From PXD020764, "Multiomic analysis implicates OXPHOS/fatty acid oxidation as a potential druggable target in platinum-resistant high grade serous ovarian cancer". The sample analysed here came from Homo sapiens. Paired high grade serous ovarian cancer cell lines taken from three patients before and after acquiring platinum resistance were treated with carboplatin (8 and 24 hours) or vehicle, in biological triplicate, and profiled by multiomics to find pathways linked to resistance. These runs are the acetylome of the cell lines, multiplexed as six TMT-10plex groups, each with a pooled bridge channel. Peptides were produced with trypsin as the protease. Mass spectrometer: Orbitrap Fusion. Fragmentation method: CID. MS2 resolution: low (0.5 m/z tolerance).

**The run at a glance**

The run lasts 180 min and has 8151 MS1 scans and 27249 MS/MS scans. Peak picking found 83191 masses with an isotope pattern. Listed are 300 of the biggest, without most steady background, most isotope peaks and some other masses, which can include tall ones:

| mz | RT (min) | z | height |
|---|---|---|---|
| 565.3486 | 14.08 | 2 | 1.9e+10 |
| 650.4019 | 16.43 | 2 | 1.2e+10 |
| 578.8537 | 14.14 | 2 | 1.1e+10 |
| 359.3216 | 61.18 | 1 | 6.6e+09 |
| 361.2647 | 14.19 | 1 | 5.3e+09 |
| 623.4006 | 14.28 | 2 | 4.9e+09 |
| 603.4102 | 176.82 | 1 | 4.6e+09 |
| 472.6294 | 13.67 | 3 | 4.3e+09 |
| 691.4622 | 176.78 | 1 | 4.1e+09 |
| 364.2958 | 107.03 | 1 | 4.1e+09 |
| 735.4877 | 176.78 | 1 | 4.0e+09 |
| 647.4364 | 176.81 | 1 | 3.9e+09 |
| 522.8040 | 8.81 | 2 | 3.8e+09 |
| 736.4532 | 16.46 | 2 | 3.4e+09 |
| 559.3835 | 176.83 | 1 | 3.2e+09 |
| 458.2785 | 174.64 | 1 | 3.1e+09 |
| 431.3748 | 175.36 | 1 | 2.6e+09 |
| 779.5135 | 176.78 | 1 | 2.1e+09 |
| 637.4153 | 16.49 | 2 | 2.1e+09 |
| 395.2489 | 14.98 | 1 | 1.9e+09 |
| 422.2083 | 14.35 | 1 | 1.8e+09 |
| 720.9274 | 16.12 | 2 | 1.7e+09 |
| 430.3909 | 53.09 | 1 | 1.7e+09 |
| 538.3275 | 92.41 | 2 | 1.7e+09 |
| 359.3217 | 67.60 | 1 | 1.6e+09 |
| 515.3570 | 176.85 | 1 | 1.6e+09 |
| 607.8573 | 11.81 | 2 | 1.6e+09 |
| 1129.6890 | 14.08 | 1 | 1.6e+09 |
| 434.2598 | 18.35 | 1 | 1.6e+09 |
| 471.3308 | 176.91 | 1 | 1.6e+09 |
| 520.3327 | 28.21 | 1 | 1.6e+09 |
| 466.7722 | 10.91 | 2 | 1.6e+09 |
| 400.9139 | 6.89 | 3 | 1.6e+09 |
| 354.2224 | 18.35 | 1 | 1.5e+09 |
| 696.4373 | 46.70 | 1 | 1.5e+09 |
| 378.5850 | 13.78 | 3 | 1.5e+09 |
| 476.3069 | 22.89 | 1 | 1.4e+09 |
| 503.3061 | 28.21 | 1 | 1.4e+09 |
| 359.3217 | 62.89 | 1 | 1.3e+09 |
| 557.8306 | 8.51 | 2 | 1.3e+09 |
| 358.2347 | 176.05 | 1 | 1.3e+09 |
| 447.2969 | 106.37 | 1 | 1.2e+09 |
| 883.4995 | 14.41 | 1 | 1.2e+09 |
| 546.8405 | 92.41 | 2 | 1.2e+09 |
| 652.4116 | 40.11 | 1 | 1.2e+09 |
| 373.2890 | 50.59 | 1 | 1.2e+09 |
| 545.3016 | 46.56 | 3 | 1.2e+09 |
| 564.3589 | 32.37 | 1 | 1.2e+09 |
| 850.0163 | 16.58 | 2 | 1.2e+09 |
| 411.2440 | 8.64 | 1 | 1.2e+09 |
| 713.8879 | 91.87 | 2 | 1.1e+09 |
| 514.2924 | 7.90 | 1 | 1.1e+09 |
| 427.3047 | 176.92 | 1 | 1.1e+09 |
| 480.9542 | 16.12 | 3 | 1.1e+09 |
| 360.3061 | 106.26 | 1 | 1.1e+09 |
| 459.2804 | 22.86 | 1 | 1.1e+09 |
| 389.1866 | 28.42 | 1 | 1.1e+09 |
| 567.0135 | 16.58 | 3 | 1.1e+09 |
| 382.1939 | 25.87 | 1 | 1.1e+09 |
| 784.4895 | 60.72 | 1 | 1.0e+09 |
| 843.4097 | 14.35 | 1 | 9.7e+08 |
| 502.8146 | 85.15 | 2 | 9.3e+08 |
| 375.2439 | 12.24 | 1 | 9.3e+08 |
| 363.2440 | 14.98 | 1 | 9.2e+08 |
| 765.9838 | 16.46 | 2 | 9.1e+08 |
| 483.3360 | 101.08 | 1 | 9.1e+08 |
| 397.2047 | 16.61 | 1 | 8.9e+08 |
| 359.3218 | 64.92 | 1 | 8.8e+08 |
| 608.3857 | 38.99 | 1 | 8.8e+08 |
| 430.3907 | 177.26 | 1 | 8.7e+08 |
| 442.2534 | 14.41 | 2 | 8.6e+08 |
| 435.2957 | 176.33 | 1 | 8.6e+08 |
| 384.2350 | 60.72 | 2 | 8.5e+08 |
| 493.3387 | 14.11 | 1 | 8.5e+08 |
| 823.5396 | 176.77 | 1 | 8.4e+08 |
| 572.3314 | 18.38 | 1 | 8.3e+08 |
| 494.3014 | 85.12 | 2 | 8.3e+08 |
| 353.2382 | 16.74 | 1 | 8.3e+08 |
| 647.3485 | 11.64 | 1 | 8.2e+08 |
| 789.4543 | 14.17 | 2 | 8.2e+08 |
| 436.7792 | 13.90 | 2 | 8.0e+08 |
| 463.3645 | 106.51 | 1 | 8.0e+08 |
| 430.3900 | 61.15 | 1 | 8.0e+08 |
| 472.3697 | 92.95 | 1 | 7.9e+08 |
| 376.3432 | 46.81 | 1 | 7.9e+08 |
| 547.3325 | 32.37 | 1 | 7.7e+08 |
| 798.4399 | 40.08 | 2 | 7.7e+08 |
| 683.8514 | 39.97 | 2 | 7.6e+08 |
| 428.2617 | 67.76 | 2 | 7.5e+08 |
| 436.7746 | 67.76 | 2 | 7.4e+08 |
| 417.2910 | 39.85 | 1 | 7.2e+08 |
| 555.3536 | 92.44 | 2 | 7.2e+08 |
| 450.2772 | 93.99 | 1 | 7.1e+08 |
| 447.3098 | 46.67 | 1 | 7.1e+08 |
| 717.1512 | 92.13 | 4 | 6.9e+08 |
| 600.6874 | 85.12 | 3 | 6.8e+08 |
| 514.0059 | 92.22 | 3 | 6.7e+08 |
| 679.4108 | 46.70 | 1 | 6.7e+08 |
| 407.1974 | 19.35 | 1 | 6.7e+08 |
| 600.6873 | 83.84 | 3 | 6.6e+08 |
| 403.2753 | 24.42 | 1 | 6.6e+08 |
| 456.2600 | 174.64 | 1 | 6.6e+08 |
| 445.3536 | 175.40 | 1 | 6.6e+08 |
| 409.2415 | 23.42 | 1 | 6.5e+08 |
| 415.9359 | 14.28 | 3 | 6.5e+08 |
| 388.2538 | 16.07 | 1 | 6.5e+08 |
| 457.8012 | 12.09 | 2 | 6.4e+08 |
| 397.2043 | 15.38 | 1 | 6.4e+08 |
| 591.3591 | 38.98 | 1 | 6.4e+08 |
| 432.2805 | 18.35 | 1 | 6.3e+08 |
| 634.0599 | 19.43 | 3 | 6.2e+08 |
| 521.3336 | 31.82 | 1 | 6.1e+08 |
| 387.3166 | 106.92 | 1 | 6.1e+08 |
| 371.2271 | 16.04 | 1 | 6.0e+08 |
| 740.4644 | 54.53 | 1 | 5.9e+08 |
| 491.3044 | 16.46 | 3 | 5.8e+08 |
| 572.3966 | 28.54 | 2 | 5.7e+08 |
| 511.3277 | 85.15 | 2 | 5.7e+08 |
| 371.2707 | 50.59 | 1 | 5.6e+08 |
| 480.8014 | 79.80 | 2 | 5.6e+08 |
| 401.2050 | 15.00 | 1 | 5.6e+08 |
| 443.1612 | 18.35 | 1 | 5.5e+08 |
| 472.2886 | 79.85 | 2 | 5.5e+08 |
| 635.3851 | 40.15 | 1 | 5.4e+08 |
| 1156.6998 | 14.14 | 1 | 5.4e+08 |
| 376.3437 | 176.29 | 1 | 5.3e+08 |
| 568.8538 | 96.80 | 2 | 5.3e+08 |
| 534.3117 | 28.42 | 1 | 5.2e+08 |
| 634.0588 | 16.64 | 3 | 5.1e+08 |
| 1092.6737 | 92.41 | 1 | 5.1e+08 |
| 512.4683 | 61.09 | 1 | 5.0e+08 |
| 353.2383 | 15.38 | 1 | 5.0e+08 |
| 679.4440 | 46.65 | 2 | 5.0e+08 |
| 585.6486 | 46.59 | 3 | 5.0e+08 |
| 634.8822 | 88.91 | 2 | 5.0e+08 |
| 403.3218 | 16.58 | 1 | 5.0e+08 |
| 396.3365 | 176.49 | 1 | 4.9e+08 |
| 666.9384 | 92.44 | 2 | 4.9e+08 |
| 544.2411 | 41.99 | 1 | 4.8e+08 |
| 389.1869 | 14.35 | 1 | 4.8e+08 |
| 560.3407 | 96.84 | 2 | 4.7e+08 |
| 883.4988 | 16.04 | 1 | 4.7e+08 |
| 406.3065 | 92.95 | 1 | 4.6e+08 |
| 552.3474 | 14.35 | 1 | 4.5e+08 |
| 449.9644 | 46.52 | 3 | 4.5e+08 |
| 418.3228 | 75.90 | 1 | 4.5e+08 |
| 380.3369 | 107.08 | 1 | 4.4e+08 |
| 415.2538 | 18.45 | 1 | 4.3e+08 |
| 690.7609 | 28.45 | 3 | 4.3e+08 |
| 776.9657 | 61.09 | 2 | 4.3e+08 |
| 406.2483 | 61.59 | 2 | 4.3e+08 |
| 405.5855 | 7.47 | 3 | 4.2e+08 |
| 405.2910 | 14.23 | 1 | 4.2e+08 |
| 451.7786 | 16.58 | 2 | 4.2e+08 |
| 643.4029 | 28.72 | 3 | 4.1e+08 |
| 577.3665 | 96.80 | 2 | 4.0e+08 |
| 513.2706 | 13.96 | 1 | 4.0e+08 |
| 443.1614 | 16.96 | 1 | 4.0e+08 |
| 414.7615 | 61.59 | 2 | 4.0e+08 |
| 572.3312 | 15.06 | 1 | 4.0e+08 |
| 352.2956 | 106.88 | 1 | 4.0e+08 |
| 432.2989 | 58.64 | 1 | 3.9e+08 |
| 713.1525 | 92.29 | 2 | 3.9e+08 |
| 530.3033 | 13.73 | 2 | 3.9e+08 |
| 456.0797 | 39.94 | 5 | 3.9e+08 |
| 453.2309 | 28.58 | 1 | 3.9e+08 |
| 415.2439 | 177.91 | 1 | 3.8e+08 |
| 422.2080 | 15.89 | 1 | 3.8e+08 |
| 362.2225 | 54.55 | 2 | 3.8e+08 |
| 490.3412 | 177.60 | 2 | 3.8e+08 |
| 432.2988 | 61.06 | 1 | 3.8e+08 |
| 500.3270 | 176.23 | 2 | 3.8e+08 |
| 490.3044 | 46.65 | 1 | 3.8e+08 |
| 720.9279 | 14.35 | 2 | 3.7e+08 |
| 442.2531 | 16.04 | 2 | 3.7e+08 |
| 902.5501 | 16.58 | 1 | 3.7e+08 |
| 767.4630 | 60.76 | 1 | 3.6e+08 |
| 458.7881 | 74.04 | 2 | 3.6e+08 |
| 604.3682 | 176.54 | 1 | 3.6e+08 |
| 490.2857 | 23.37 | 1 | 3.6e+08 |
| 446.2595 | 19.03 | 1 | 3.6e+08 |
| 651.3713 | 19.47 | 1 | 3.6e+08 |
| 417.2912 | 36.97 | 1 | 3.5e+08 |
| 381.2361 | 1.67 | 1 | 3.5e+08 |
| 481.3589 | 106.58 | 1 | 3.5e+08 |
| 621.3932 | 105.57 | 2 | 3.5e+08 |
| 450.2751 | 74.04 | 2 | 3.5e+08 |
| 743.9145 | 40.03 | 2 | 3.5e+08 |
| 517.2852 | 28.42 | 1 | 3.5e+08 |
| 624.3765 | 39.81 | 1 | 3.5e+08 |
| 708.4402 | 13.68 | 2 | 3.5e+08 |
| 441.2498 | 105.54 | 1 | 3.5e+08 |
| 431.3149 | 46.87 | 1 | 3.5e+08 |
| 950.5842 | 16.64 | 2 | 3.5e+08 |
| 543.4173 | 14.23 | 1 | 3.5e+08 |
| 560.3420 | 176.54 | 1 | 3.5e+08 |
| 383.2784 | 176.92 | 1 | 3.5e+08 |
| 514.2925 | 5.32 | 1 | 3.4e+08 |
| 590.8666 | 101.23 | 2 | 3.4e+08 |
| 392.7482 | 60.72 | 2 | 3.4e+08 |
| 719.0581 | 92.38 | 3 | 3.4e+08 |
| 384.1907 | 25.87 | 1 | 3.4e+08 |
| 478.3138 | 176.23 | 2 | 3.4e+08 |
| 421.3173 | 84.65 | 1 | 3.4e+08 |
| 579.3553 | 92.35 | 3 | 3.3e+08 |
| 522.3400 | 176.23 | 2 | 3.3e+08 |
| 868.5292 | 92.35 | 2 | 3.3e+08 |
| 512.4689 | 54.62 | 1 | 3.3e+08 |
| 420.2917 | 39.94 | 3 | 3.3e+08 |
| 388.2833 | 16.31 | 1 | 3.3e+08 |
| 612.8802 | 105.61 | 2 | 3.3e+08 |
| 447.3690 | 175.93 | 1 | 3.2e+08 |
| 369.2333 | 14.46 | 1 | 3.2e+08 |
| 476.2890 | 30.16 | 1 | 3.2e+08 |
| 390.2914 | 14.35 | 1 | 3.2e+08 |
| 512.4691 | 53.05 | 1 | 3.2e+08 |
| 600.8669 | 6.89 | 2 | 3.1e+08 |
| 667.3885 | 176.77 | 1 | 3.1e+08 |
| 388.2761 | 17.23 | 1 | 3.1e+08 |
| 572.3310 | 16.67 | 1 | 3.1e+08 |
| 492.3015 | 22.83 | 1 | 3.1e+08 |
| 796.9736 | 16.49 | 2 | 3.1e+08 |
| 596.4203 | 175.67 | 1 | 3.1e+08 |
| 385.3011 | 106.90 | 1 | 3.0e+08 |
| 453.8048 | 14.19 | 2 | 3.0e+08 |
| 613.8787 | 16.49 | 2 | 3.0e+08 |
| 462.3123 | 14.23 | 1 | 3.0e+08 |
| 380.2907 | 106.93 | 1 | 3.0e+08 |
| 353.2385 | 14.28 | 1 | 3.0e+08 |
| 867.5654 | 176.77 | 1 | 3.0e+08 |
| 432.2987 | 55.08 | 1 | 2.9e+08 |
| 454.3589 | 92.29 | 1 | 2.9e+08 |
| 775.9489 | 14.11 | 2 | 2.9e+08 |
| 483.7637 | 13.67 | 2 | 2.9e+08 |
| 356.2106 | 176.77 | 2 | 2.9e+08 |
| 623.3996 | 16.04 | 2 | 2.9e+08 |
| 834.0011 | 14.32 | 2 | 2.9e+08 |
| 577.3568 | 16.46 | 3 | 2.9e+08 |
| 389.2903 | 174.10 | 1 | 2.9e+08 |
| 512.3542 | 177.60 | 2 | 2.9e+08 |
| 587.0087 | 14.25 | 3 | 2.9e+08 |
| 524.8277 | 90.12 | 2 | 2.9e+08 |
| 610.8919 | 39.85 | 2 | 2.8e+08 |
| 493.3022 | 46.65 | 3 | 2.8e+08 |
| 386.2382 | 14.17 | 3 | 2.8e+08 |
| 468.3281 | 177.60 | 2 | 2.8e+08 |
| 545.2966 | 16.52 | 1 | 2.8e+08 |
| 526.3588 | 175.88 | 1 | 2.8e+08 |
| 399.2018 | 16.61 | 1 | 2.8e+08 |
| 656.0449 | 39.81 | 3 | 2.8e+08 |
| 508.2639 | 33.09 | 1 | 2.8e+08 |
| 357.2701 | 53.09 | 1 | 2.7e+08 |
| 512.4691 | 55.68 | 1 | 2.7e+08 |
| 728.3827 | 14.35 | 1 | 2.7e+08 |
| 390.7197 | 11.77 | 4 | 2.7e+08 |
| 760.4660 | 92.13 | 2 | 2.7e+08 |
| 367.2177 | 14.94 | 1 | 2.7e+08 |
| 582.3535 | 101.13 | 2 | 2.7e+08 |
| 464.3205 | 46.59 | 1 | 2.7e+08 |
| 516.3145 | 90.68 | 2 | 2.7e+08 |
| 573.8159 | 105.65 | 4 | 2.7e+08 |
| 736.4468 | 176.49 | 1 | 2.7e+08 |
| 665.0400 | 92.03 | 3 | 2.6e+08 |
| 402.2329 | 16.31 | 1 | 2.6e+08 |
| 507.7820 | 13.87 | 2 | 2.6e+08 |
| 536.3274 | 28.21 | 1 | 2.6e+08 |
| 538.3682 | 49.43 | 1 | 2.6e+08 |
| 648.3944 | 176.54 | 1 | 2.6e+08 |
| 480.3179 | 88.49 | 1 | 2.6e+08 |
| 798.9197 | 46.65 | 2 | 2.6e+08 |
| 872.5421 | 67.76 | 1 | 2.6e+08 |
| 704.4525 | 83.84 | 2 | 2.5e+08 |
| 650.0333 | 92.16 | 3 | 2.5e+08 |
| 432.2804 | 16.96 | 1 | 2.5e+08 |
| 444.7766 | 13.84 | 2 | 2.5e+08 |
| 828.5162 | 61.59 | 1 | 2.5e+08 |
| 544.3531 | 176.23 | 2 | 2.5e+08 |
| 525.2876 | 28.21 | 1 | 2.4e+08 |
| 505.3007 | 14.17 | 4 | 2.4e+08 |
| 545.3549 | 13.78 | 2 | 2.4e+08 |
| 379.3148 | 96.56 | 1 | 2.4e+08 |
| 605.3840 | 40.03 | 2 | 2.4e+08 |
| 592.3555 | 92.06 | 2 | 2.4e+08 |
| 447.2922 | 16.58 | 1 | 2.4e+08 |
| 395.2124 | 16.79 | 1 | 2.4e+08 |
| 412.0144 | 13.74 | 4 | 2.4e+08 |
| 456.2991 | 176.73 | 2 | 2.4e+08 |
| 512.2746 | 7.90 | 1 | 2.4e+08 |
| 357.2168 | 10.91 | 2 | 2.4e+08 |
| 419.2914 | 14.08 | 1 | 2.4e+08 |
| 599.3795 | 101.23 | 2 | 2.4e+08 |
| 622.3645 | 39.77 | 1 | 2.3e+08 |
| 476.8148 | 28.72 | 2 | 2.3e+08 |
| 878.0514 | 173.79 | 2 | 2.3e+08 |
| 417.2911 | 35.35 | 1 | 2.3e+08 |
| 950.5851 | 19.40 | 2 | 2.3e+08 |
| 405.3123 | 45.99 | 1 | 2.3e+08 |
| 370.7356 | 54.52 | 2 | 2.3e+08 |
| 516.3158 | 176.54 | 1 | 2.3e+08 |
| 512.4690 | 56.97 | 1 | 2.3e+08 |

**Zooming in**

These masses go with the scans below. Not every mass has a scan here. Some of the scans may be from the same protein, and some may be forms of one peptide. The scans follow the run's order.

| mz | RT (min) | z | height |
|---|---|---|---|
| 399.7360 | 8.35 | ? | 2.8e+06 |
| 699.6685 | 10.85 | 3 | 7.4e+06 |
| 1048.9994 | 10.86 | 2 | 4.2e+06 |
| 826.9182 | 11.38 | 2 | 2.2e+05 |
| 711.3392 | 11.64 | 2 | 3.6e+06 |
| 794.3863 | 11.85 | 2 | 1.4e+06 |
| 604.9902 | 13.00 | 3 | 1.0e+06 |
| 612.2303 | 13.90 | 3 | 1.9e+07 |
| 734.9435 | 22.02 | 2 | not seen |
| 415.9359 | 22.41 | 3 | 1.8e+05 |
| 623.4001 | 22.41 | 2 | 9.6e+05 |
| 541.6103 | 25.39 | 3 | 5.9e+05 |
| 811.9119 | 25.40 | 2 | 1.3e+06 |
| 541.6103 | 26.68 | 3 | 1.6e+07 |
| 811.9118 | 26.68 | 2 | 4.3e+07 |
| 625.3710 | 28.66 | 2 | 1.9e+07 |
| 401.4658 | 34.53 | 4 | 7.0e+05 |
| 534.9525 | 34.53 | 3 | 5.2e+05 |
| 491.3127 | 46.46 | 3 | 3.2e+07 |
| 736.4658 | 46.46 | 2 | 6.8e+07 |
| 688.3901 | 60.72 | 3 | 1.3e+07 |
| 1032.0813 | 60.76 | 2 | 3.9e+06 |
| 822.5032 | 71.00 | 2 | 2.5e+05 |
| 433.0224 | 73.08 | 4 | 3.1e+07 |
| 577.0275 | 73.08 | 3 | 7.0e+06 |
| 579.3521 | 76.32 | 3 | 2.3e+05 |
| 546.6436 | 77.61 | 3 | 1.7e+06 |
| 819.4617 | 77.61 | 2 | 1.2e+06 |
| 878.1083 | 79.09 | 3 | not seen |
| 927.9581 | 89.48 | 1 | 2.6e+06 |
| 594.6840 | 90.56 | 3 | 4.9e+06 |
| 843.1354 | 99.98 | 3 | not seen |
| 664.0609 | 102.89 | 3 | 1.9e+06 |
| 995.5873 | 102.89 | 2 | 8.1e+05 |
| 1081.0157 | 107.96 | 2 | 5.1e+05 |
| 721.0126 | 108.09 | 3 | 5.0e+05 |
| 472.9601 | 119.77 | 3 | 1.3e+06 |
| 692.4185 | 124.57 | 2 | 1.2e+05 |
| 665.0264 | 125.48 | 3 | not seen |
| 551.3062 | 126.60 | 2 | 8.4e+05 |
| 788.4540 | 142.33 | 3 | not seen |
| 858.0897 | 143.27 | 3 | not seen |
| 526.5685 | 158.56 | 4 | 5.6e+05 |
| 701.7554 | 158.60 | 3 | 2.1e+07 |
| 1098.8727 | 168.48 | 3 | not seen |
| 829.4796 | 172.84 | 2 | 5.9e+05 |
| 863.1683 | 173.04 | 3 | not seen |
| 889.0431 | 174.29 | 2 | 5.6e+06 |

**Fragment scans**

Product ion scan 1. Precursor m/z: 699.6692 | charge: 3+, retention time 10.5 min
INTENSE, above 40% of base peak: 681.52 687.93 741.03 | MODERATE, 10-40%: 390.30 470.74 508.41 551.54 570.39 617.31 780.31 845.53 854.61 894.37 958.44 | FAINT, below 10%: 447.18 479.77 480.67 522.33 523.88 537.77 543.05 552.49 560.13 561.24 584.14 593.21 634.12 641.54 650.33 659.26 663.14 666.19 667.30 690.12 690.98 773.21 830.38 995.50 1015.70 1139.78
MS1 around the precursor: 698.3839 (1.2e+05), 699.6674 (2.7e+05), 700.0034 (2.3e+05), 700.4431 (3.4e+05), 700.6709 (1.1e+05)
Peaks accounted for:
ion	m/z
y3	390.30
b11-H2O^2	470.74
b11^2	479.77
b12^2	508.41
b13^2	551.54
y10-H2O^2	561.24
y10^2	570.39
b14-H2O^2	593.21
y5	617.31
b15-H2O^2	650.33
b7	659.26
b16^2	741.03
b9	773.21
y6	780.31
b10	830.38
b18-H2O^2	845.53
b18^2	854.61
y7	894.37
b11	958.44
y8	995.50
Candidate: [TMT6plex]-GSGGGGGGGGQGSTNYGK[Acetyl]SQR
Certainty: 99%

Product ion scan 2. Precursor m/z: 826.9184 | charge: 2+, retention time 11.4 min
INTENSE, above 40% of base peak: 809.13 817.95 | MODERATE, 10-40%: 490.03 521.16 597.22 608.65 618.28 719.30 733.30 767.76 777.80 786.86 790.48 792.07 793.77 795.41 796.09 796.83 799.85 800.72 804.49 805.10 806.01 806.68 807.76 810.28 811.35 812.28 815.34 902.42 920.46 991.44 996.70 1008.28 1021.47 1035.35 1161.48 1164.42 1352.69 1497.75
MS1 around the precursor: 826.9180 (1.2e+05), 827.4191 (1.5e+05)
Peaks accounted for:
ion	m/z
b4	618.28
b5	719.30
y6	733.30
p-H2O^2	817.95
b7-H2O	902.42
b7	920.46
b8	991.44
y9	1035.35
b9	1161.48
y10	1164.42
y12	1352.69
Candidate: [TMT6plex]-ASTETSNAK[Acetyl]TSER
Certainty: 99%

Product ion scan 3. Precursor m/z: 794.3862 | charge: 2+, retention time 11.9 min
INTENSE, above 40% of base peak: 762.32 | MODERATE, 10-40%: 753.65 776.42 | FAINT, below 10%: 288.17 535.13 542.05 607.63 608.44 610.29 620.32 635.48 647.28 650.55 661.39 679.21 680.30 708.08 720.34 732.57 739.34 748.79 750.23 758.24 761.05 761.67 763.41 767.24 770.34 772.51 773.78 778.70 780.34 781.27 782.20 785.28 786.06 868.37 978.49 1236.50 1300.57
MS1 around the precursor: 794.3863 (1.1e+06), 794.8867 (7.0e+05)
Peaks accounted for:
ion	m/z
y2	288.17
b3	610.29
y5	720.34
b4	739.34
b5	868.37
y7	978.49
b8	1300.57
Candidate: [TMT6plex]-NHEEEM[Oxidation]K[Acetyl]DLR
Certainty: 90%

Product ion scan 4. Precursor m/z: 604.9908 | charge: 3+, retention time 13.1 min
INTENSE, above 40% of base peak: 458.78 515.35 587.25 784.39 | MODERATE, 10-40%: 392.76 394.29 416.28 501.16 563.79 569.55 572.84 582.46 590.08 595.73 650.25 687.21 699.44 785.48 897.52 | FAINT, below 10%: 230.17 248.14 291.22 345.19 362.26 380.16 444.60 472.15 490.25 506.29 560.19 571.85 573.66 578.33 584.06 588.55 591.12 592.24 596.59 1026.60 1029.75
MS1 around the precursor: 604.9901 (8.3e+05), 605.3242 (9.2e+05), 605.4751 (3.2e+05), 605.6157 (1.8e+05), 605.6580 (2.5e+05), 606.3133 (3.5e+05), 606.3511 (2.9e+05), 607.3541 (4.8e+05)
Peaks accounted for:
ion	m/z
y2	345.19
y7^2	392.76
b5^2	394.29
b2	416.28
b6^2	458.78
b7-H2O^2	506.29
b7^2	515.35
b8^2	563.79
y10^2	582.46
y5	590.08
b4	650.25
y6	687.21
y12^2	699.44
y7	784.39
y7+i	785.48
y8	897.52
y9	1026.60
Candidate: [TMT6plex]-GEPHHELPPGSTK[Acetyl]R
Certainty: 99%

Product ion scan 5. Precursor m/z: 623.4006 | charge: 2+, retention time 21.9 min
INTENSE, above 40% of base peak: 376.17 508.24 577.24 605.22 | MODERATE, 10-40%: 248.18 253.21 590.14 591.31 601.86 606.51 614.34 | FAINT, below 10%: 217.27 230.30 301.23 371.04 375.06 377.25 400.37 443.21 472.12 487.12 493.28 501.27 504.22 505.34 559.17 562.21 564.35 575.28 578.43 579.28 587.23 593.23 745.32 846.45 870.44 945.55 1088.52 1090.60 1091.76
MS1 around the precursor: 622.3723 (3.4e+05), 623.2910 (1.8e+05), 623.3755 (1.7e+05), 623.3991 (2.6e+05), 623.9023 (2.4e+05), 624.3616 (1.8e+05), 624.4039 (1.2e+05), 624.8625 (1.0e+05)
Peaks accounted for:
ion	m/z
b1	301.23
y1	376.17
y1+i	377.25
b2	400.37
b3	501.27
y2	504.22
y3	575.28
p-H2O^2	614.34
y4	745.32
y5	846.45
b6	870.44
y6	945.55
Candidate: [TMT6plex]-AVTK[Acetyl]AQK[TMT6plex]
Certainty: 99%

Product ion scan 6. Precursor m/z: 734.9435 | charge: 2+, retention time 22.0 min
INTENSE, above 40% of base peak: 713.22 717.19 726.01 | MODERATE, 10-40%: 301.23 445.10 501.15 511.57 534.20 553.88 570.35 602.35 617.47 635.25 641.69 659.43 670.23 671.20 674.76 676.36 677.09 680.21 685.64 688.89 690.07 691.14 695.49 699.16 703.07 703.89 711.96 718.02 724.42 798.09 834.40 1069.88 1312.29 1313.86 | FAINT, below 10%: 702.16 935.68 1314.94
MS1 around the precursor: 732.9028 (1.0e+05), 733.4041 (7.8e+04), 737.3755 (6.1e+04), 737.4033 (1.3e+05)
Peaks accounted for:
ion	m/z
b1	301.23
b3	501.15
y3	534.20
y4	635.25
b4	671.20
p-H2O^2	726.01
b5	834.40
Candidate: [TMT6plex]-AVTK[Acetyl]YTSAK[TMT6plex]
Certainty: 99%

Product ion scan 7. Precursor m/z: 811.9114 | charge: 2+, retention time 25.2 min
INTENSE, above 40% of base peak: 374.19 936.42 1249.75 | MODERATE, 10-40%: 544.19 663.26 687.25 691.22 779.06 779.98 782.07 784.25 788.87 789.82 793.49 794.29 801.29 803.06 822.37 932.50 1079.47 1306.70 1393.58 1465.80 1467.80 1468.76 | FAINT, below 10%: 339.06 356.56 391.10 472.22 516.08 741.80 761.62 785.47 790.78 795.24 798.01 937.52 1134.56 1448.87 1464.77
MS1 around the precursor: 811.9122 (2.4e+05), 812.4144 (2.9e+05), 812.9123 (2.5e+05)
Peaks accounted for:
ion	m/z
y3 or b2	374.19
y4-NH3	472.22
a3	516.08
b3	544.19
a4	663.26
y6	687.25
b4	691.22
y7-NH3	784.25
a5	794.29
y7	801.29
p-H2O^2	803.06
b5	822.37
y8	932.50
b6	936.42
b6+i	937.52
y9	1079.47
b8	1134.56
y10	1249.75
y11	1306.70
b11	1448.87
Candidate: [TMT6plex]-SGK[Acetyl]FMNPTDQAR
Certainty: 99%

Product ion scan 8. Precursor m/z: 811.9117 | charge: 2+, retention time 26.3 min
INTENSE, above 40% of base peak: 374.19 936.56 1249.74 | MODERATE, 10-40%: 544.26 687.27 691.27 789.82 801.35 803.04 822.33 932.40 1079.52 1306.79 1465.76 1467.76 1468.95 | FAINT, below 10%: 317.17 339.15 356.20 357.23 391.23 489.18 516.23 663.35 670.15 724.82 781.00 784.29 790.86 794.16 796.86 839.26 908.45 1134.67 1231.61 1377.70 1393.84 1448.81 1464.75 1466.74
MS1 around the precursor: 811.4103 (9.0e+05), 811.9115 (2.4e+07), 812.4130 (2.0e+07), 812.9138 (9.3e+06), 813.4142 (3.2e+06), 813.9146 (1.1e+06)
The same precursor as scan 7. Recurring here: scan 7's b6, b8, b11, y6, y7, y8, y9 and y11.
Peaks accounted for:
ion	m/z
b1	317.17
y3 or b2	374.19
y4	489.18
a3	516.23
b3	544.26
a4	663.35
y6-NH3	670.15
y6	687.27
b4	691.27
b11^2	724.82
y7-NH3	784.29
y7	801.35
p-H2O^2	803.04
b5	822.33
a6	908.45
y8	932.40
b6	936.56
y9	1079.52
b8	1134.67
y10 or b9	1249.74
y11	1306.79
b10	1377.70
b11	1448.81
Candidate: [TMT6plex]-SGK[Acetyl]FMNPTDQAR
Certainty: 99%

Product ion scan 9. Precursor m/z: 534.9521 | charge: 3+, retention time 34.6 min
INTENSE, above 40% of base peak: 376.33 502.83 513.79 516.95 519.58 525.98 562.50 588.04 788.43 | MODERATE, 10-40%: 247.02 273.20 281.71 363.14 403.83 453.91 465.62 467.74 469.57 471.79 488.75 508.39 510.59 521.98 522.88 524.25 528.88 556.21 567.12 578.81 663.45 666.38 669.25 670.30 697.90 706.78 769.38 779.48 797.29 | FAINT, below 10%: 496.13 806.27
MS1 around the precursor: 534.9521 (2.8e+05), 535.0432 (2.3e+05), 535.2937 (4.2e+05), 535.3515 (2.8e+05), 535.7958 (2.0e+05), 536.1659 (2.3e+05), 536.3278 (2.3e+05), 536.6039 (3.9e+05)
Peaks accounted for:
ion	m/z
y6^2	403.83
b6^2	467.74
y7^2	469.57
b2	496.13
b7^2	524.25
p-H2O^3	528.88
y4	556.21
b3	567.12
b4	666.38
y5	669.25
y5+i	670.30
b5	797.29
y6	806.27
Candidate: [TMT6plex]-EHAVMHLFYAR
Certainty: 99%

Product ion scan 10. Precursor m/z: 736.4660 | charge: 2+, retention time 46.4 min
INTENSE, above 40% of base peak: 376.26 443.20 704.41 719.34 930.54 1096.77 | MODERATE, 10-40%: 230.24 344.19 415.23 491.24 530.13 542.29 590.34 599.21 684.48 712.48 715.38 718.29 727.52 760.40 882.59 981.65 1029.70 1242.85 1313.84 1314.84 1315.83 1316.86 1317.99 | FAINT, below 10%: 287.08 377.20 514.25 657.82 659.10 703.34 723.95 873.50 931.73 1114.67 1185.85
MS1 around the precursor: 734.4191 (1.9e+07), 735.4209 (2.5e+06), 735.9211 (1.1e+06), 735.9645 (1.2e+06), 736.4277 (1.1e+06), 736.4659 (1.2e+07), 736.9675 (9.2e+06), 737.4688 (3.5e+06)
Peaks accounted for:
ion	m/z
b1	287.08
b2	344.19
y1	376.26
y1+i	377.20
a3	415.23
b3	443.20
y2	491.24
a4	514.25
b4	542.29
y3	590.34
b5	599.21
a6	684.48
b6	712.48
p-H2O^2	727.52
y4	760.40
y5	873.50
b7	882.59
y6	930.54
y6+i	931.73
b8	981.65
y7	1029.70
b9	1096.77
y9	1185.85
Candidate: [TMT6plex]-GGVVGIK[Acetyl]VDK[TMT6plex]
Certainty: 99%

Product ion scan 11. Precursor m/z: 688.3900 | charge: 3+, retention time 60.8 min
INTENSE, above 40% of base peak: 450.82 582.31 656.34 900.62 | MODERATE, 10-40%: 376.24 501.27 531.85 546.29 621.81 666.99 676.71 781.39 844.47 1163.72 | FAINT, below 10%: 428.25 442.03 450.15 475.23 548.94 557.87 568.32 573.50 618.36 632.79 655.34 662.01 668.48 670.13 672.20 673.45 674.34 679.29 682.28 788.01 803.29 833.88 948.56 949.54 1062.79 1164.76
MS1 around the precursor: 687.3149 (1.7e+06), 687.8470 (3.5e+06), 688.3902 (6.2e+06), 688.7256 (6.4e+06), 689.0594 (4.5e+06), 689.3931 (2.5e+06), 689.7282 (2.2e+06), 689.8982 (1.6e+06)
Peaks accounted for:
ion	m/z
y1	376.24
y5^2	450.82
b6^2	475.23
y6^2	501.27
b7^2	531.85
y2	546.29
y7-H2O^2	548.94
y7^2	557.87
b8-H2O^2	573.50
b8^2	582.31
b3	618.36
b9-H2O^2	621.81
y3-H2O	656.34
y3	674.34
b4	781.39
y4	803.29
b12^2	844.47
y5	900.62
b6	949.54
b7	1062.79
b8	1163.72
b8+i	1164.76
Candidate: [TMT6plex]-PYQYPALTPEQK[Acetyl]K[TMT6plex]
Certainty: 99%

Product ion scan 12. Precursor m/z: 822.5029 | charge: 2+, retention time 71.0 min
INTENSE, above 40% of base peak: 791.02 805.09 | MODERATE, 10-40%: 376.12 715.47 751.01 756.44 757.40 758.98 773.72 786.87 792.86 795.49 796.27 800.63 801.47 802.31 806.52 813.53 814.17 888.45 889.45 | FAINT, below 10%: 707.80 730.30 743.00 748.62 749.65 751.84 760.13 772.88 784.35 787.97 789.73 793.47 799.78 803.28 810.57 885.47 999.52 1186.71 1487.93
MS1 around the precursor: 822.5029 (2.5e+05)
Peaks accounted for:
ion	m/z
y1	376.12
y4	756.44
p-H2O^2	813.53
y5	885.47
b6	888.45
b6+i	889.45
y8	1186.71
Candidate: [TMT6plex]-DLSTIEPLK[Acetyl]K[TMT6plex]
Certainty: 85%
Competing matches: [TMT6plex]-DISTLEPLK[Acetyl]K[TMT6plex] 5%
The I/L forms fit the peaks equally well.

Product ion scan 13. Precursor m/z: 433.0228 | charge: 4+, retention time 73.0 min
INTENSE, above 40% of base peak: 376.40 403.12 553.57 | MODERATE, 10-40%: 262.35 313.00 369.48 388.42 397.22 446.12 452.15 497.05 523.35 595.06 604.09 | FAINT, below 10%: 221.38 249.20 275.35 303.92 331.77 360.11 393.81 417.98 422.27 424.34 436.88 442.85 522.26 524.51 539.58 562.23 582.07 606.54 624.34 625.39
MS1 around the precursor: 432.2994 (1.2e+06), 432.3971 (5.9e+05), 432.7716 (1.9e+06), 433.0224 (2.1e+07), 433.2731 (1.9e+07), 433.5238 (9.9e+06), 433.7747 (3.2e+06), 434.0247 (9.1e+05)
Peaks accounted for:
ion	m/z
y2^2	262.35
y3^2	313.00
y4^2 or b7^3	369.48
y1	376.40
b8^3	403.12
b9^3	452.15
b6^2	497.05
y2	523.35
y2+i	524.51
b7^2	553.57
b8^2	604.09
y3	624.34
y3+i	625.39
Candidate: [TMT6plex]-RRGFVFITFK[TMT6plex]
Certainty: 98%

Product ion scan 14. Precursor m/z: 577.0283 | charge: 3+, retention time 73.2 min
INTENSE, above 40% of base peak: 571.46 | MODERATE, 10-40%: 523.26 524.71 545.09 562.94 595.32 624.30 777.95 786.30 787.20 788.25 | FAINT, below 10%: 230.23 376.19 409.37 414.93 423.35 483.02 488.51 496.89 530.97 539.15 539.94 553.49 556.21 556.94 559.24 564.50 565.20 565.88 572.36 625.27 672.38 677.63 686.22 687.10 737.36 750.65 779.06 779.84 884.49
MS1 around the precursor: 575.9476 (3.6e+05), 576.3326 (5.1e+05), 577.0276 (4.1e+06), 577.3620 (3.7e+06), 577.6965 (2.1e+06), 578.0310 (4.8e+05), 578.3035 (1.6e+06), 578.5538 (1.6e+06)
Same neutral mass as scan 13, in a different charge state and at about the same time. The peaks in common include that scan's b6^2, b7^2, y1, y2 and y3.
Peaks accounted for:
ion	m/z
y1	376.19
b5^2	423.35
b6^2	496.89
y2	523.26
b7^2	553.49
y7-H2O^2	556.94
y7^2	565.88
b8-NH3^2 or b8-H2O^2	595.32
y3	624.30
y3+i	625.27
y9^2	672.38
b9^2	677.63
y4	737.36
y5	884.49
Candidate: [TMT6plex]-RRGFVFITFK[TMT6plex]
Certainty: 99%

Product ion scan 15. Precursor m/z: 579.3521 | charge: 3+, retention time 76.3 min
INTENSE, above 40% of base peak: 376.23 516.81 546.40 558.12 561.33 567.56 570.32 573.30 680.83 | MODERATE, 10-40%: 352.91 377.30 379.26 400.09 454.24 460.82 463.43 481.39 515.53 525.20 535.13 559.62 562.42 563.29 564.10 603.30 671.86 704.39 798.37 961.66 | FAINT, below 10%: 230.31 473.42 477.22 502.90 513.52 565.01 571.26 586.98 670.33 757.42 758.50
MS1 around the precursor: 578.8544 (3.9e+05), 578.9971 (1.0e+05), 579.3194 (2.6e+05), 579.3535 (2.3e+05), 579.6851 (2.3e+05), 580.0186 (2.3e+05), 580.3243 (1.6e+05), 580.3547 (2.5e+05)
Peaks accounted for:
ion	m/z
y4^2	352.91
y1	376.23
y1+i	377.30
y5-H2O^2	379.26
b5^2	400.09
y6-H2O^2	460.82
b6^2	481.39
b7^2	516.81
y2	546.40
b8^2	567.56
p-H2O^3	573.30
b9-H2O^2	586.98
y3	603.30
b4	670.33
b10-H2O^2	671.86
b10^2	680.83
y4	704.39
b5	798.37
b6	961.66
Candidate: [TMT6plex]-DLLVQYATGK[Acetyl]K[TMT6plex]
Certainty: 99%

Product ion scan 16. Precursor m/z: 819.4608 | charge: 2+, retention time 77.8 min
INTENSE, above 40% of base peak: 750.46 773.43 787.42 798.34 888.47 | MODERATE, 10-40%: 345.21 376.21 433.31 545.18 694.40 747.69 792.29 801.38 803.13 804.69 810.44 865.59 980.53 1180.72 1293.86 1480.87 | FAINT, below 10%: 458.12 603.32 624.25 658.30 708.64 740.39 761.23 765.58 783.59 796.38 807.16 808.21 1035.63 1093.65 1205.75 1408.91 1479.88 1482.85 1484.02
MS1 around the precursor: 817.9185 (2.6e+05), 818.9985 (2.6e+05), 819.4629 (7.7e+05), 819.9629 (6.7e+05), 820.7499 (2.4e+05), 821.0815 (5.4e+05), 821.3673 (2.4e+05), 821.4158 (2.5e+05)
Peaks accounted for:
ion	m/z
b1	345.21
y1	376.21
y2	433.31
b2	458.12
b3	545.18
y3	603.32
b4	658.30
y4	750.46
b5	773.43
p-H2O^2	810.44
y5	865.59
b6	888.47
y6	980.53
b7	1035.63
y7	1093.65
y8	1180.72
b8	1205.75
y9	1293.86
Candidate: [TMT6plex]-DLSLDDFK[Acetyl]GK[TMT6plex]
Certainty: 99%

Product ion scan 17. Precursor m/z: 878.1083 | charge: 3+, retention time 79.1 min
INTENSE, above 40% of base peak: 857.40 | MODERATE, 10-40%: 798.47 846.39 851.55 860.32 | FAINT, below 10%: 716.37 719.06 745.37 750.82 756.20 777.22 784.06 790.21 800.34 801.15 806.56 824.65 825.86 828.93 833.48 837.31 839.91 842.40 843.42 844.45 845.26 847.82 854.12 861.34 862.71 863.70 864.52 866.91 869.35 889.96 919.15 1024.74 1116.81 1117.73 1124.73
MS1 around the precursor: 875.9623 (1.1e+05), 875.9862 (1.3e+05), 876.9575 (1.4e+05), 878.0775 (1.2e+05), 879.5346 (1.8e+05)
Peaks accounted for: -
Candidate: no reliable match

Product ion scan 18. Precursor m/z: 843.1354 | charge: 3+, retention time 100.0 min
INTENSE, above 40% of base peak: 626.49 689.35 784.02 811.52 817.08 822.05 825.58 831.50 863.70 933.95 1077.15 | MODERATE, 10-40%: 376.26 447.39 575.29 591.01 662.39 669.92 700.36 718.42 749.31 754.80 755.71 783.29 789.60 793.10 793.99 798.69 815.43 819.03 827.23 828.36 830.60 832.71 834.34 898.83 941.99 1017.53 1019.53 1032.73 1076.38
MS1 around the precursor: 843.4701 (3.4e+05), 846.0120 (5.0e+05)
Peaks accounted for:
ion	m/z
y1	376.26
y2	447.39
y3	575.29
b10^2	626.49
y4	662.39
b11^2	669.92
b12-H2O^2	689.35
b5	700.36
y5	749.31
b13^2	754.80
y13^2	755.71
b14^2	783.29
y6	863.70
b17^2	933.95
b8	1017.53
y8	1019.53
Candidate: [TMT6plex]-GQTALGFLYASGLGVNSSQAK[TMT6plex]
Certainty: 90%

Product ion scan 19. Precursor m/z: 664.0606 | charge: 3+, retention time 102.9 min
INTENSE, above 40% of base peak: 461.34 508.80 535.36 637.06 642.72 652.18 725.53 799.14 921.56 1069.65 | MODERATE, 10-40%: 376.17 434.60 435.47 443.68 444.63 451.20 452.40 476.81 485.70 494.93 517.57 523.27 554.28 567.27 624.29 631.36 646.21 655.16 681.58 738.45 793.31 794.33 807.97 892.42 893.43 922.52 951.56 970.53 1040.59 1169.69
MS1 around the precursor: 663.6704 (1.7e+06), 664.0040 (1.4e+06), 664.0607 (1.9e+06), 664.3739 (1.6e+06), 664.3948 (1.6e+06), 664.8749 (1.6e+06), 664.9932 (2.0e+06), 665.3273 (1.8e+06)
Peaks accounted for:
ion	m/z
y1	376.17
y6^2	461.34
b6-H2O^2	476.81
b6^2	485.70
y2	523.27
b7^2	535.36
y3	624.29
y9^2	642.72
y4	725.53
b12-H2O^2 or y12^2	799.14
b12^2	807.97
y6	921.56
y6+i	922.52
b6	970.53
b7	1069.65
Candidate: [TMT6plex]-YTLVTYVPVTTFK[TMT6plex]
Certainty: 99%

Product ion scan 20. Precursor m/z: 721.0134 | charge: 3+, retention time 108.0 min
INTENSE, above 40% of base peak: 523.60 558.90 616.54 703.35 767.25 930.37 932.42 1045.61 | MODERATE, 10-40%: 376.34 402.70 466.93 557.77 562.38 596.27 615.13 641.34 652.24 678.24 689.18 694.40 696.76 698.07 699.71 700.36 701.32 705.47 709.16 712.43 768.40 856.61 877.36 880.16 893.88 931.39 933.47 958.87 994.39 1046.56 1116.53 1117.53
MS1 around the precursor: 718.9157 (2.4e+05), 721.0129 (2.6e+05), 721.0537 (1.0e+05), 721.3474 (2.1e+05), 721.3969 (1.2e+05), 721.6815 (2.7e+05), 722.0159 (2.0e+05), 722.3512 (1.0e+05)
Peaks accounted for:
ion	m/z
y8^2	558.90
y9^2	615.13
b7^2	616.54
b3	641.34
y5	652.24
b8^2	698.07
y6	767.25
y6+i	768.40
b11^2	877.36
y7	930.37
y7+i	931.39
b5	932.42
b5+i	933.47
b12^2	958.87
b13^2	994.39
b6	1045.61
b6+i	1046.56
y8	1116.53
y8+i	1117.53
Candidate: [TMT6plex]-TYFYQLWYDQDYAR
Certainty: 90%

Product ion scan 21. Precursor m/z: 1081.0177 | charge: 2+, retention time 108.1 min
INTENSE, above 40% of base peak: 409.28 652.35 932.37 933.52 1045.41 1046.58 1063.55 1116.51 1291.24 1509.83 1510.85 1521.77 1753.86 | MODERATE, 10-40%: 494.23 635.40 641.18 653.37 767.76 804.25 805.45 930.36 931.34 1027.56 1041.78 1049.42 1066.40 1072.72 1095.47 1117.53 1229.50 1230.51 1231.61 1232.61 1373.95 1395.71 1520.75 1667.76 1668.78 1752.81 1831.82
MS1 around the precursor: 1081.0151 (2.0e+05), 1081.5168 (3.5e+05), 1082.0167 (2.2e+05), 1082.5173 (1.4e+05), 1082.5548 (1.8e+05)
Same neutral mass as scan 20, at another charge and at about the same time. The peaks in common include scan 20's b3, b5, b6, y5, y7 and y8.
Peaks accounted for:
ion	m/z
y3	409.28
b2	494.23
y5-NH3	635.40
b3	641.18
y5	652.35
y5+i	653.37
b4	804.25
y7	930.36
b5	932.37
b6-H2O	1027.56
b6	1045.41
y8	1116.51
y8+i	1117.53
y9	1229.50
b7	1231.61
b7+i	1232.61
b9	1509.83
y11	1520.75
y12	1667.76
b11	1752.81
Candidate: [TMT6plex]-TYFYQLWYDQDYAR
Certainty: 99%

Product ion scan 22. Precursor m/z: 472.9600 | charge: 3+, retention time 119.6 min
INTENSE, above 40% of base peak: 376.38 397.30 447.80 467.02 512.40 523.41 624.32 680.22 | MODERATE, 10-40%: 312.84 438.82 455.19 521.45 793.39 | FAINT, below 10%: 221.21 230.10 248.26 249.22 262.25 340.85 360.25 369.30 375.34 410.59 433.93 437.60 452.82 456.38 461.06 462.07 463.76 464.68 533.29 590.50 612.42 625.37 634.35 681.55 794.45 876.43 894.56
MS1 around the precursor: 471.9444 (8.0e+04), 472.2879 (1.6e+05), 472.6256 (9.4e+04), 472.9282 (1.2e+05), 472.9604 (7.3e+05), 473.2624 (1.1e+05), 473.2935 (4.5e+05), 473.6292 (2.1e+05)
Relative to scan 13, this peptide measures about 312.20 Da lighter. Recurring here: scan 13's y1, y2, y2^2, y3 and y3^2. Shifted by that mass, divided by the ion's charge: that scan's b6^2 to 340.85 (b4^2 here), b7^2 to 397.30 (b5^2 here), b8^2 to 447.80 (b6^2 here).
Peaks accounted for:
ion	m/z
y2^2	262.25
y3^2	312.84
b4^2	340.85
y4^2	369.30
y1	376.38
b5^2	397.30
b6-H2O^2	438.82
b6^2	447.80
p-H2O^3	467.02
b7-H2O^2	512.40
b7^2	521.45
y2	523.41
b3	533.29
y3	624.32
y3+i	625.37
b4	680.22
b5	793.39
b5+i	794.45
b6-H2O	876.43
b6	894.56
Candidate: [TMT6plex]-GFVFITFK[TMT6plex]
Certainty: 99%

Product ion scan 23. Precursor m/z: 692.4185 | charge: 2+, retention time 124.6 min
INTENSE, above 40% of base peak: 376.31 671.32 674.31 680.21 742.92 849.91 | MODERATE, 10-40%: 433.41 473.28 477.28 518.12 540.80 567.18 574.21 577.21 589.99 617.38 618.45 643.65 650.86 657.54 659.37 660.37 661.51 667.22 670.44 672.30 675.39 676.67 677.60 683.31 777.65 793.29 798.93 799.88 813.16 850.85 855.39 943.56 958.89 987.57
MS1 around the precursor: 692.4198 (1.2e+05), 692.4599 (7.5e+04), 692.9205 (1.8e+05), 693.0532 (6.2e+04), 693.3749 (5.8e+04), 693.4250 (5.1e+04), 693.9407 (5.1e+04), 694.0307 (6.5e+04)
Peaks accounted for: -
Candidate: not identified

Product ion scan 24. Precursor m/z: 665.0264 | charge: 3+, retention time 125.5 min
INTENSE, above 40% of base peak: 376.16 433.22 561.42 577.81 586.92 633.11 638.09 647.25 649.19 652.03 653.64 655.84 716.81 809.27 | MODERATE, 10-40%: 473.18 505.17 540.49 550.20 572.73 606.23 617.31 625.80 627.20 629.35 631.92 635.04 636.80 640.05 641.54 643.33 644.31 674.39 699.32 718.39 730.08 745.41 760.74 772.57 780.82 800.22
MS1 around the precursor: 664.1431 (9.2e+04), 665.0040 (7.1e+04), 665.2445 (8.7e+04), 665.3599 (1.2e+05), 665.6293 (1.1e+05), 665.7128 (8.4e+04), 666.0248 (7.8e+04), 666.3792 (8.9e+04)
Peaks accounted for:
ion	m/z
y1	376.16
y2	433.22
b7^2	505.17
y3	561.42
b8^2	586.92
y4	674.39
b10^2	716.81
b11^2	780.82
b12^2	809.27
Candidate: [TMT6plex]-NNVAFM[Oxidation]SYFLQGK[TMT6plex]
Certainty: 90%

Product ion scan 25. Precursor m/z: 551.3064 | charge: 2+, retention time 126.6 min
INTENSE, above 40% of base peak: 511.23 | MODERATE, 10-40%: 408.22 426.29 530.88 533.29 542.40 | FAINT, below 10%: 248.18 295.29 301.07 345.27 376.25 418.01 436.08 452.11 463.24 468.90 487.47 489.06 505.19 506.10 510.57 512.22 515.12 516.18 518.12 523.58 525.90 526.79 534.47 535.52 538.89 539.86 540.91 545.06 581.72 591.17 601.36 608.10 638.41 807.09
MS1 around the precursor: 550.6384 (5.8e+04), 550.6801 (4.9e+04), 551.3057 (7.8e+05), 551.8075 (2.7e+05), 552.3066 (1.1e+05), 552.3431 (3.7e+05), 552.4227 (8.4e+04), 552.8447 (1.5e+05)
Peaks accounted for: -
Candidate: no reliable match

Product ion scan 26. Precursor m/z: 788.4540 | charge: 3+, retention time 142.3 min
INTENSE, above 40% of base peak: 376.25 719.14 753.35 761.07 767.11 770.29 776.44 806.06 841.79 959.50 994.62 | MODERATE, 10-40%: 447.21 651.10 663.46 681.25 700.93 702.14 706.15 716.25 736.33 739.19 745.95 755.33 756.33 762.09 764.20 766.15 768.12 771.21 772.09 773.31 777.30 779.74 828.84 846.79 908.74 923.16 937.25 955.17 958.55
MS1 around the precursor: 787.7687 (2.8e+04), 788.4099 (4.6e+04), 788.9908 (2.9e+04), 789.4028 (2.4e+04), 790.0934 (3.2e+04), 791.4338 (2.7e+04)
Peaks accounted for:
ion	m/z
y1	376.25
y2	447.21
y4-H2O	663.46
y4	681.25
b13^2	756.33
b14^2	806.06
b15^2	841.79
b16^2	923.16
b17^2	958.55
Candidate: [TMT6plex]-GFSYLVTGVTTVGVAYAAK[TMT6plex] with an M+1 precursor
Certainty: 60%

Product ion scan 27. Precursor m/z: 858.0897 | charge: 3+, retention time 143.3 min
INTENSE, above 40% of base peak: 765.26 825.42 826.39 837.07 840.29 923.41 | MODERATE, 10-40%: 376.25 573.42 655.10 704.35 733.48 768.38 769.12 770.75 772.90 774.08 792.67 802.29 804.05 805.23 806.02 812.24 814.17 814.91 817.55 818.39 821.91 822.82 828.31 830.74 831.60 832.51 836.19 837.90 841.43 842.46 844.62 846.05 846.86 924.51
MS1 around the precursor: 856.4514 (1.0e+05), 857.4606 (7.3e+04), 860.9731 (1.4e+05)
Peaks accounted for: -
Candidate: no confident match

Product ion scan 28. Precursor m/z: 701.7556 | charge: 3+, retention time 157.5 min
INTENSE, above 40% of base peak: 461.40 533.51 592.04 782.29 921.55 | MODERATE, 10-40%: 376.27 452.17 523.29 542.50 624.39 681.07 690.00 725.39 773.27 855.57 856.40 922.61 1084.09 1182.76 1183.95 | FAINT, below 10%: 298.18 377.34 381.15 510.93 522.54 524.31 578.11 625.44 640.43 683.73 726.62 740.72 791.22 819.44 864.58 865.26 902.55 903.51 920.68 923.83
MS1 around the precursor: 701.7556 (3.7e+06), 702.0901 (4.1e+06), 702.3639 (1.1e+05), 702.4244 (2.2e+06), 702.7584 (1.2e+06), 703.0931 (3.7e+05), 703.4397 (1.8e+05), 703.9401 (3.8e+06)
Against scan 19, the neutral mass is about 113.08 Da heavier. Recurring here: scan 19's y1, y2, y3, y4, y6 and y6^2. Moved by the same mass, divided by the ion's charge: scan 19's b6^2 to 542.50 (b7^2 here), b7 to 1182.76 (b8 here), b7^2 to 592.04 (b8^2 here), b12^2 to 864.58 (b13^2 here).
Peaks accounted for:
ion	m/z
y1	376.27
y1+i	377.34
y6^2	461.40
y7^2	510.93
y2	523.29
y2+i	524.31
b7-H2O^2	533.51
b7^2	542.50
b8^2	592.04
y3	624.39
y3+i	625.44
b9^2	640.43
b10-H2O^2	681.07
b10^2	690.00
y4	725.39
b11^2	740.72
b12-H2O^2	782.29
b5	819.44
b13-H2O^2	855.57
b13^2	864.58
b6-H2O	902.55
b6	920.68
y6	921.55
y6+i	922.61
b8	1182.76
b8+i	1183.95
Candidate: [TMT6plex]-LYTLVTYVPVTTFK[TMT6plex]
Certainty: 99%

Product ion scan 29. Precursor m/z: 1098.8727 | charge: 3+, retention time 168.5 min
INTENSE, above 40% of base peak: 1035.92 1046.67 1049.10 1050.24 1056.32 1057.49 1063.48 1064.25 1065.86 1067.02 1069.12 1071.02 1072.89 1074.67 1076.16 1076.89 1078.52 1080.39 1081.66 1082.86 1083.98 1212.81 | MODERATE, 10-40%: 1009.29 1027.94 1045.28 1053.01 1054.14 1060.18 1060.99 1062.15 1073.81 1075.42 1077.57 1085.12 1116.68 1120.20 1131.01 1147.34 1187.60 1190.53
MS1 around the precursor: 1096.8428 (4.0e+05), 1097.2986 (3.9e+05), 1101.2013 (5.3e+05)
Peaks accounted for: -
Candidate: no peptide assigned

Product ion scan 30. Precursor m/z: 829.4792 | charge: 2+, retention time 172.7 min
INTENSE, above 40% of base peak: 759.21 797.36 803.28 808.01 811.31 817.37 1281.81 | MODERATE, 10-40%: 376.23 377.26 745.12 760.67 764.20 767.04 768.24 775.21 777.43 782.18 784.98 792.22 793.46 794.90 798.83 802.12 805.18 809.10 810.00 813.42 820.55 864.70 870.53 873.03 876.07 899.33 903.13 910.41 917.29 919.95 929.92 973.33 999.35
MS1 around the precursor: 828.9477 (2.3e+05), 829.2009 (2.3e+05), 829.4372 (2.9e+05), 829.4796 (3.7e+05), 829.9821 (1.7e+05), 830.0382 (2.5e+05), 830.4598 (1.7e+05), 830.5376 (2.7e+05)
Peaks accounted for:
ion	m/z
y1	376.23
b4	759.21
p-H2O^2	820.55
y6	899.33
y9	1281.81
Candidate: [TMT6plex]-FPWVAFFASK[TMT6plex]
Certainty: 90%

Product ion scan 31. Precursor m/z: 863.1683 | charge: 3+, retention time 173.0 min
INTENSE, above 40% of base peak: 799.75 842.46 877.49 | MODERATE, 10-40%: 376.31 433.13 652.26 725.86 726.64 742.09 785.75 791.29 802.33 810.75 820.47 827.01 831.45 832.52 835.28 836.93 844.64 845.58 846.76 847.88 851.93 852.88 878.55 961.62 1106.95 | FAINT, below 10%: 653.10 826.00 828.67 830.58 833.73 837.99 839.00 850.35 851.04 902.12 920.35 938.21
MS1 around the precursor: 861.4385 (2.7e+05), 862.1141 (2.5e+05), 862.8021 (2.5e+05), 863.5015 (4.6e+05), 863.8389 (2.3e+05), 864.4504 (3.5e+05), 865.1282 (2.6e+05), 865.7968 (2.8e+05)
Peaks accounted for:
ion	m/z
y1	376.31
y2	433.13
b7^2	652.26
b8^2	725.86
b9^2	799.75
y6	877.49
y6+i	878.55
b15^2	1106.95
Candidate: [TMT6plex]-K[TMT6plex]C[Carbamidomethyl]DISLQFFLPFSLGK[TMT6plex]
Certainty: 90%

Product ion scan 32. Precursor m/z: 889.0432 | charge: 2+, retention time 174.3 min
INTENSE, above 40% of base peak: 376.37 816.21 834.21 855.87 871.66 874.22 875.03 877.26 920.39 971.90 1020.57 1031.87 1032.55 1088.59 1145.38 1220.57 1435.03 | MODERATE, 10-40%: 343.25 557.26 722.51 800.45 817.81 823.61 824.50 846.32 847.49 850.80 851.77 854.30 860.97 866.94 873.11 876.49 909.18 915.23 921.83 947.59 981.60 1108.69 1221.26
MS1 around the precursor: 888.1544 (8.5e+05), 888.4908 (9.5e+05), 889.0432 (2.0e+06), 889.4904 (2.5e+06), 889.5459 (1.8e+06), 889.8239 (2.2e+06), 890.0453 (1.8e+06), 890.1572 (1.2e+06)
Peaks accounted for:
ion	m/z
b1	343.25
b3	557.26
y8	855.87
y11	1220.57
y13	1435.03
Candidate: [TMT6plex]-LTIYTTLVGLLNAR
Certainty: 50%

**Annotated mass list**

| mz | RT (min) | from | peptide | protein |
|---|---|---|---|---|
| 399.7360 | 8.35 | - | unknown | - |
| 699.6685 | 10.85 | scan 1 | [TMT6plex]-GSGGGGGGGGQGSTNYGK[Acetyl]SQR | a variant or close relative of HNRNPAB |
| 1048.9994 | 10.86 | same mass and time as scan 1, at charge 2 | [TMT6plex]-GSGGGGGGGGQGSTNYGK[Acetyl]SQR | a variant or close relative of HNRNPAB |
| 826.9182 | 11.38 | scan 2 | [TMT6plex]-ASTETSNAK[Acetyl]TSER | BOD1L1 |
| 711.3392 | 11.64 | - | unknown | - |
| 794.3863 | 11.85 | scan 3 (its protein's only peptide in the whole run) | [TMT6plex]-NHEEEM[Oxidation]K[Acetyl]DLR | KRT10 (or a close relative), a contaminant (rests on one peptide) |
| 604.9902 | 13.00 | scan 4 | [TMT6plex]-GEPHHELPPGSTK[Acetyl]R | TP53 |
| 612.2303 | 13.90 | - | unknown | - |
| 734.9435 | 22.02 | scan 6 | [TMT6plex]-AVTK[Acetyl]YTSAK[TMT6plex] | H2BC11 (or a close relative) |
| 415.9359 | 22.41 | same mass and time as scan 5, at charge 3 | [TMT6plex]-AVTK[Acetyl]AQK[TMT6plex] | H2BC11 (or a close relative) |
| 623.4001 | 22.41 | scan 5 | [TMT6plex]-AVTK[Acetyl]AQK[TMT6plex] | H2BC11 (or a close relative) |
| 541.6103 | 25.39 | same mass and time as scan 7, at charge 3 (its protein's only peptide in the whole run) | [TMT6plex]-SGK[Acetyl]FMNPTDQAR | WBP11 (rests on one peptide) |
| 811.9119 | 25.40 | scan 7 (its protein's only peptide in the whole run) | [TMT6plex]-SGK[Acetyl]FMNPTDQAR | WBP11 (rests on one peptide) |
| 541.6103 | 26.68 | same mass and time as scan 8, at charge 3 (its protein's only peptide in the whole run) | [TMT6plex]-SGK[Acetyl]FMNPTDQAR | WBP11 (rests on one peptide) |
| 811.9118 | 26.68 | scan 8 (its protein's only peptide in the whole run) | [TMT6plex]-SGK[Acetyl]FMNPTDQAR | WBP11 (rests on one peptide) |
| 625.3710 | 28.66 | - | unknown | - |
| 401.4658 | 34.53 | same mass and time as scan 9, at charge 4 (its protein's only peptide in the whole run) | [TMT6plex]-EHAVMHLFYAR | LARS2 (rests on one peptide) |
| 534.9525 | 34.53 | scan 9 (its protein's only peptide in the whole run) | [TMT6plex]-EHAVMHLFYAR | LARS2 (rests on one peptide) |
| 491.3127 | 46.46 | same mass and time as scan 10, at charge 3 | [TMT6plex]-GGVVGIK[Acetyl]VDK[TMT6plex] | ALDOA |
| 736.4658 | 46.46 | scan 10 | [TMT6plex]-GGVVGIK[Acetyl]VDK[TMT6plex] | ALDOA |
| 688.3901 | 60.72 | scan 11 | [TMT6plex]-PYQYPALTPEQK[Acetyl]K[TMT6plex] | ALDOA |
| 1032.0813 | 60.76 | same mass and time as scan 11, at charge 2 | [TMT6plex]-PYQYPALTPEQK[Acetyl]K[TMT6plex] | ALDOA |
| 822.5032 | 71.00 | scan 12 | [TMT6plex]-DLSTIEPLK[Acetyl]K[TMT6plex] | ANP32A (or a close relative) |
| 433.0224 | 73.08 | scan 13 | [TMT6plex]-RRGFVFITFK[TMT6plex] | HNRNPAB |
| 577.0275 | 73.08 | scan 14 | [TMT6plex]-RRGFVFITFK[TMT6plex] | HNRNPAB |
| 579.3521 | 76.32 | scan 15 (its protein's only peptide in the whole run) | [TMT6plex]-DLLVQYATGK[Acetyl]K[TMT6plex] | SDAD1 (rests on one peptide) |
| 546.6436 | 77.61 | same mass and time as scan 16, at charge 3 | [TMT6plex]-DLSLDDFK[Acetyl]GK[TMT6plex] | PRDX3 |
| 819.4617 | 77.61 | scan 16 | [TMT6plex]-DLSLDDFK[Acetyl]GK[TMT6plex] | PRDX3 |
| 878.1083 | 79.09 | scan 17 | unknown | - |
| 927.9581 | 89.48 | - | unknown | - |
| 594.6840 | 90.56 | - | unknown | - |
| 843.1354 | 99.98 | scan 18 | [TMT6plex]-GQTALGFLYASGLGVNSSQAK[TMT6plex] | SEL1L |
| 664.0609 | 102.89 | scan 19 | [TMT6plex]-YTLVTYVPVTTFK[TMT6plex] | RPL31 |
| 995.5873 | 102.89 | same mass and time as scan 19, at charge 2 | [TMT6plex]-YTLVTYVPVTTFK[TMT6plex] | RPL31 |
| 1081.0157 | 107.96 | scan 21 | [TMT6plex]-TYFYQLWYDQDYAR | DNMT1 |
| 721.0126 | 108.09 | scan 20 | [TMT6plex]-TYFYQLWYDQDYAR | DNMT1 |
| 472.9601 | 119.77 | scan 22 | [TMT6plex]-GFVFITFK[TMT6plex] | HNRNPAB |
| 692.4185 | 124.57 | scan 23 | unknown | - |
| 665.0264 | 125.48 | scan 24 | [TMT6plex]-NNVAFM[Oxidation]SYFLQGK[TMT6plex] | COPB2 |
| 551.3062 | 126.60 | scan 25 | unknown | - |
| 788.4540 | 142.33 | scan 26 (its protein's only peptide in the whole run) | [TMT6plex]-GFSYLVTGVTTVGVAYAAK[TMT6plex] with an M+1 precursor (uncertain) | UQCRFS1P1 (or a close relative), if the peptide is right (rests on one peptide) |
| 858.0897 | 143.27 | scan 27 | unknown | - |
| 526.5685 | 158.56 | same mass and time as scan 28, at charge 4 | [TMT6plex]-LYTLVTYVPVTTFK[TMT6plex] | RPL31 |
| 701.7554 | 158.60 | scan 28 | [TMT6plex]-LYTLVTYVPVTTFK[TMT6plex] | RPL31 |
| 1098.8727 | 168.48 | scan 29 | unknown | - |
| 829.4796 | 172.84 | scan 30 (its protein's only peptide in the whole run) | [TMT6plex]-FPWVAFFASK[TMT6plex] | SETDB1 (rests on one peptide) |
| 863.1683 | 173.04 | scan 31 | [TMT6plex]-K[TMT6plex]C[Carbamidomethyl]DISLQFFLPFSLGK[TMT6plex] | XRCC5 |
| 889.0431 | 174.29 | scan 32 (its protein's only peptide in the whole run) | [TMT6plex]-LTIYTTLVGLLNAR (uncertain) | NCBP1, if the peptide is right (rests on one peptide) |

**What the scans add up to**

- Scans 1, 13, 14 and 22: 3 peptides of Heterogeneous nuclear ribonucleoprotein A/B (HNRNPAB, Q99729) or of its close relatives.
- Scans 5 and 6: 2 peptides of Histone H2B type 1-J (H2BC11, P06899). These scans cover residues 18-24 and 118-126 of its 126 residues. Each could also come from a close relative.
- Scans 10 and 11: 2 peptides of Fructose-bisphosphate aldolase A (ALDOA, P04075). These scans cover residues 2-14 and 102-111 of its 364 residues.
- Scans 19 and 28: 2 peptides of Large ribosomal subunit protein eL31 (RPL31, P62899). These scans cover residues 102-115 of its 125 residues.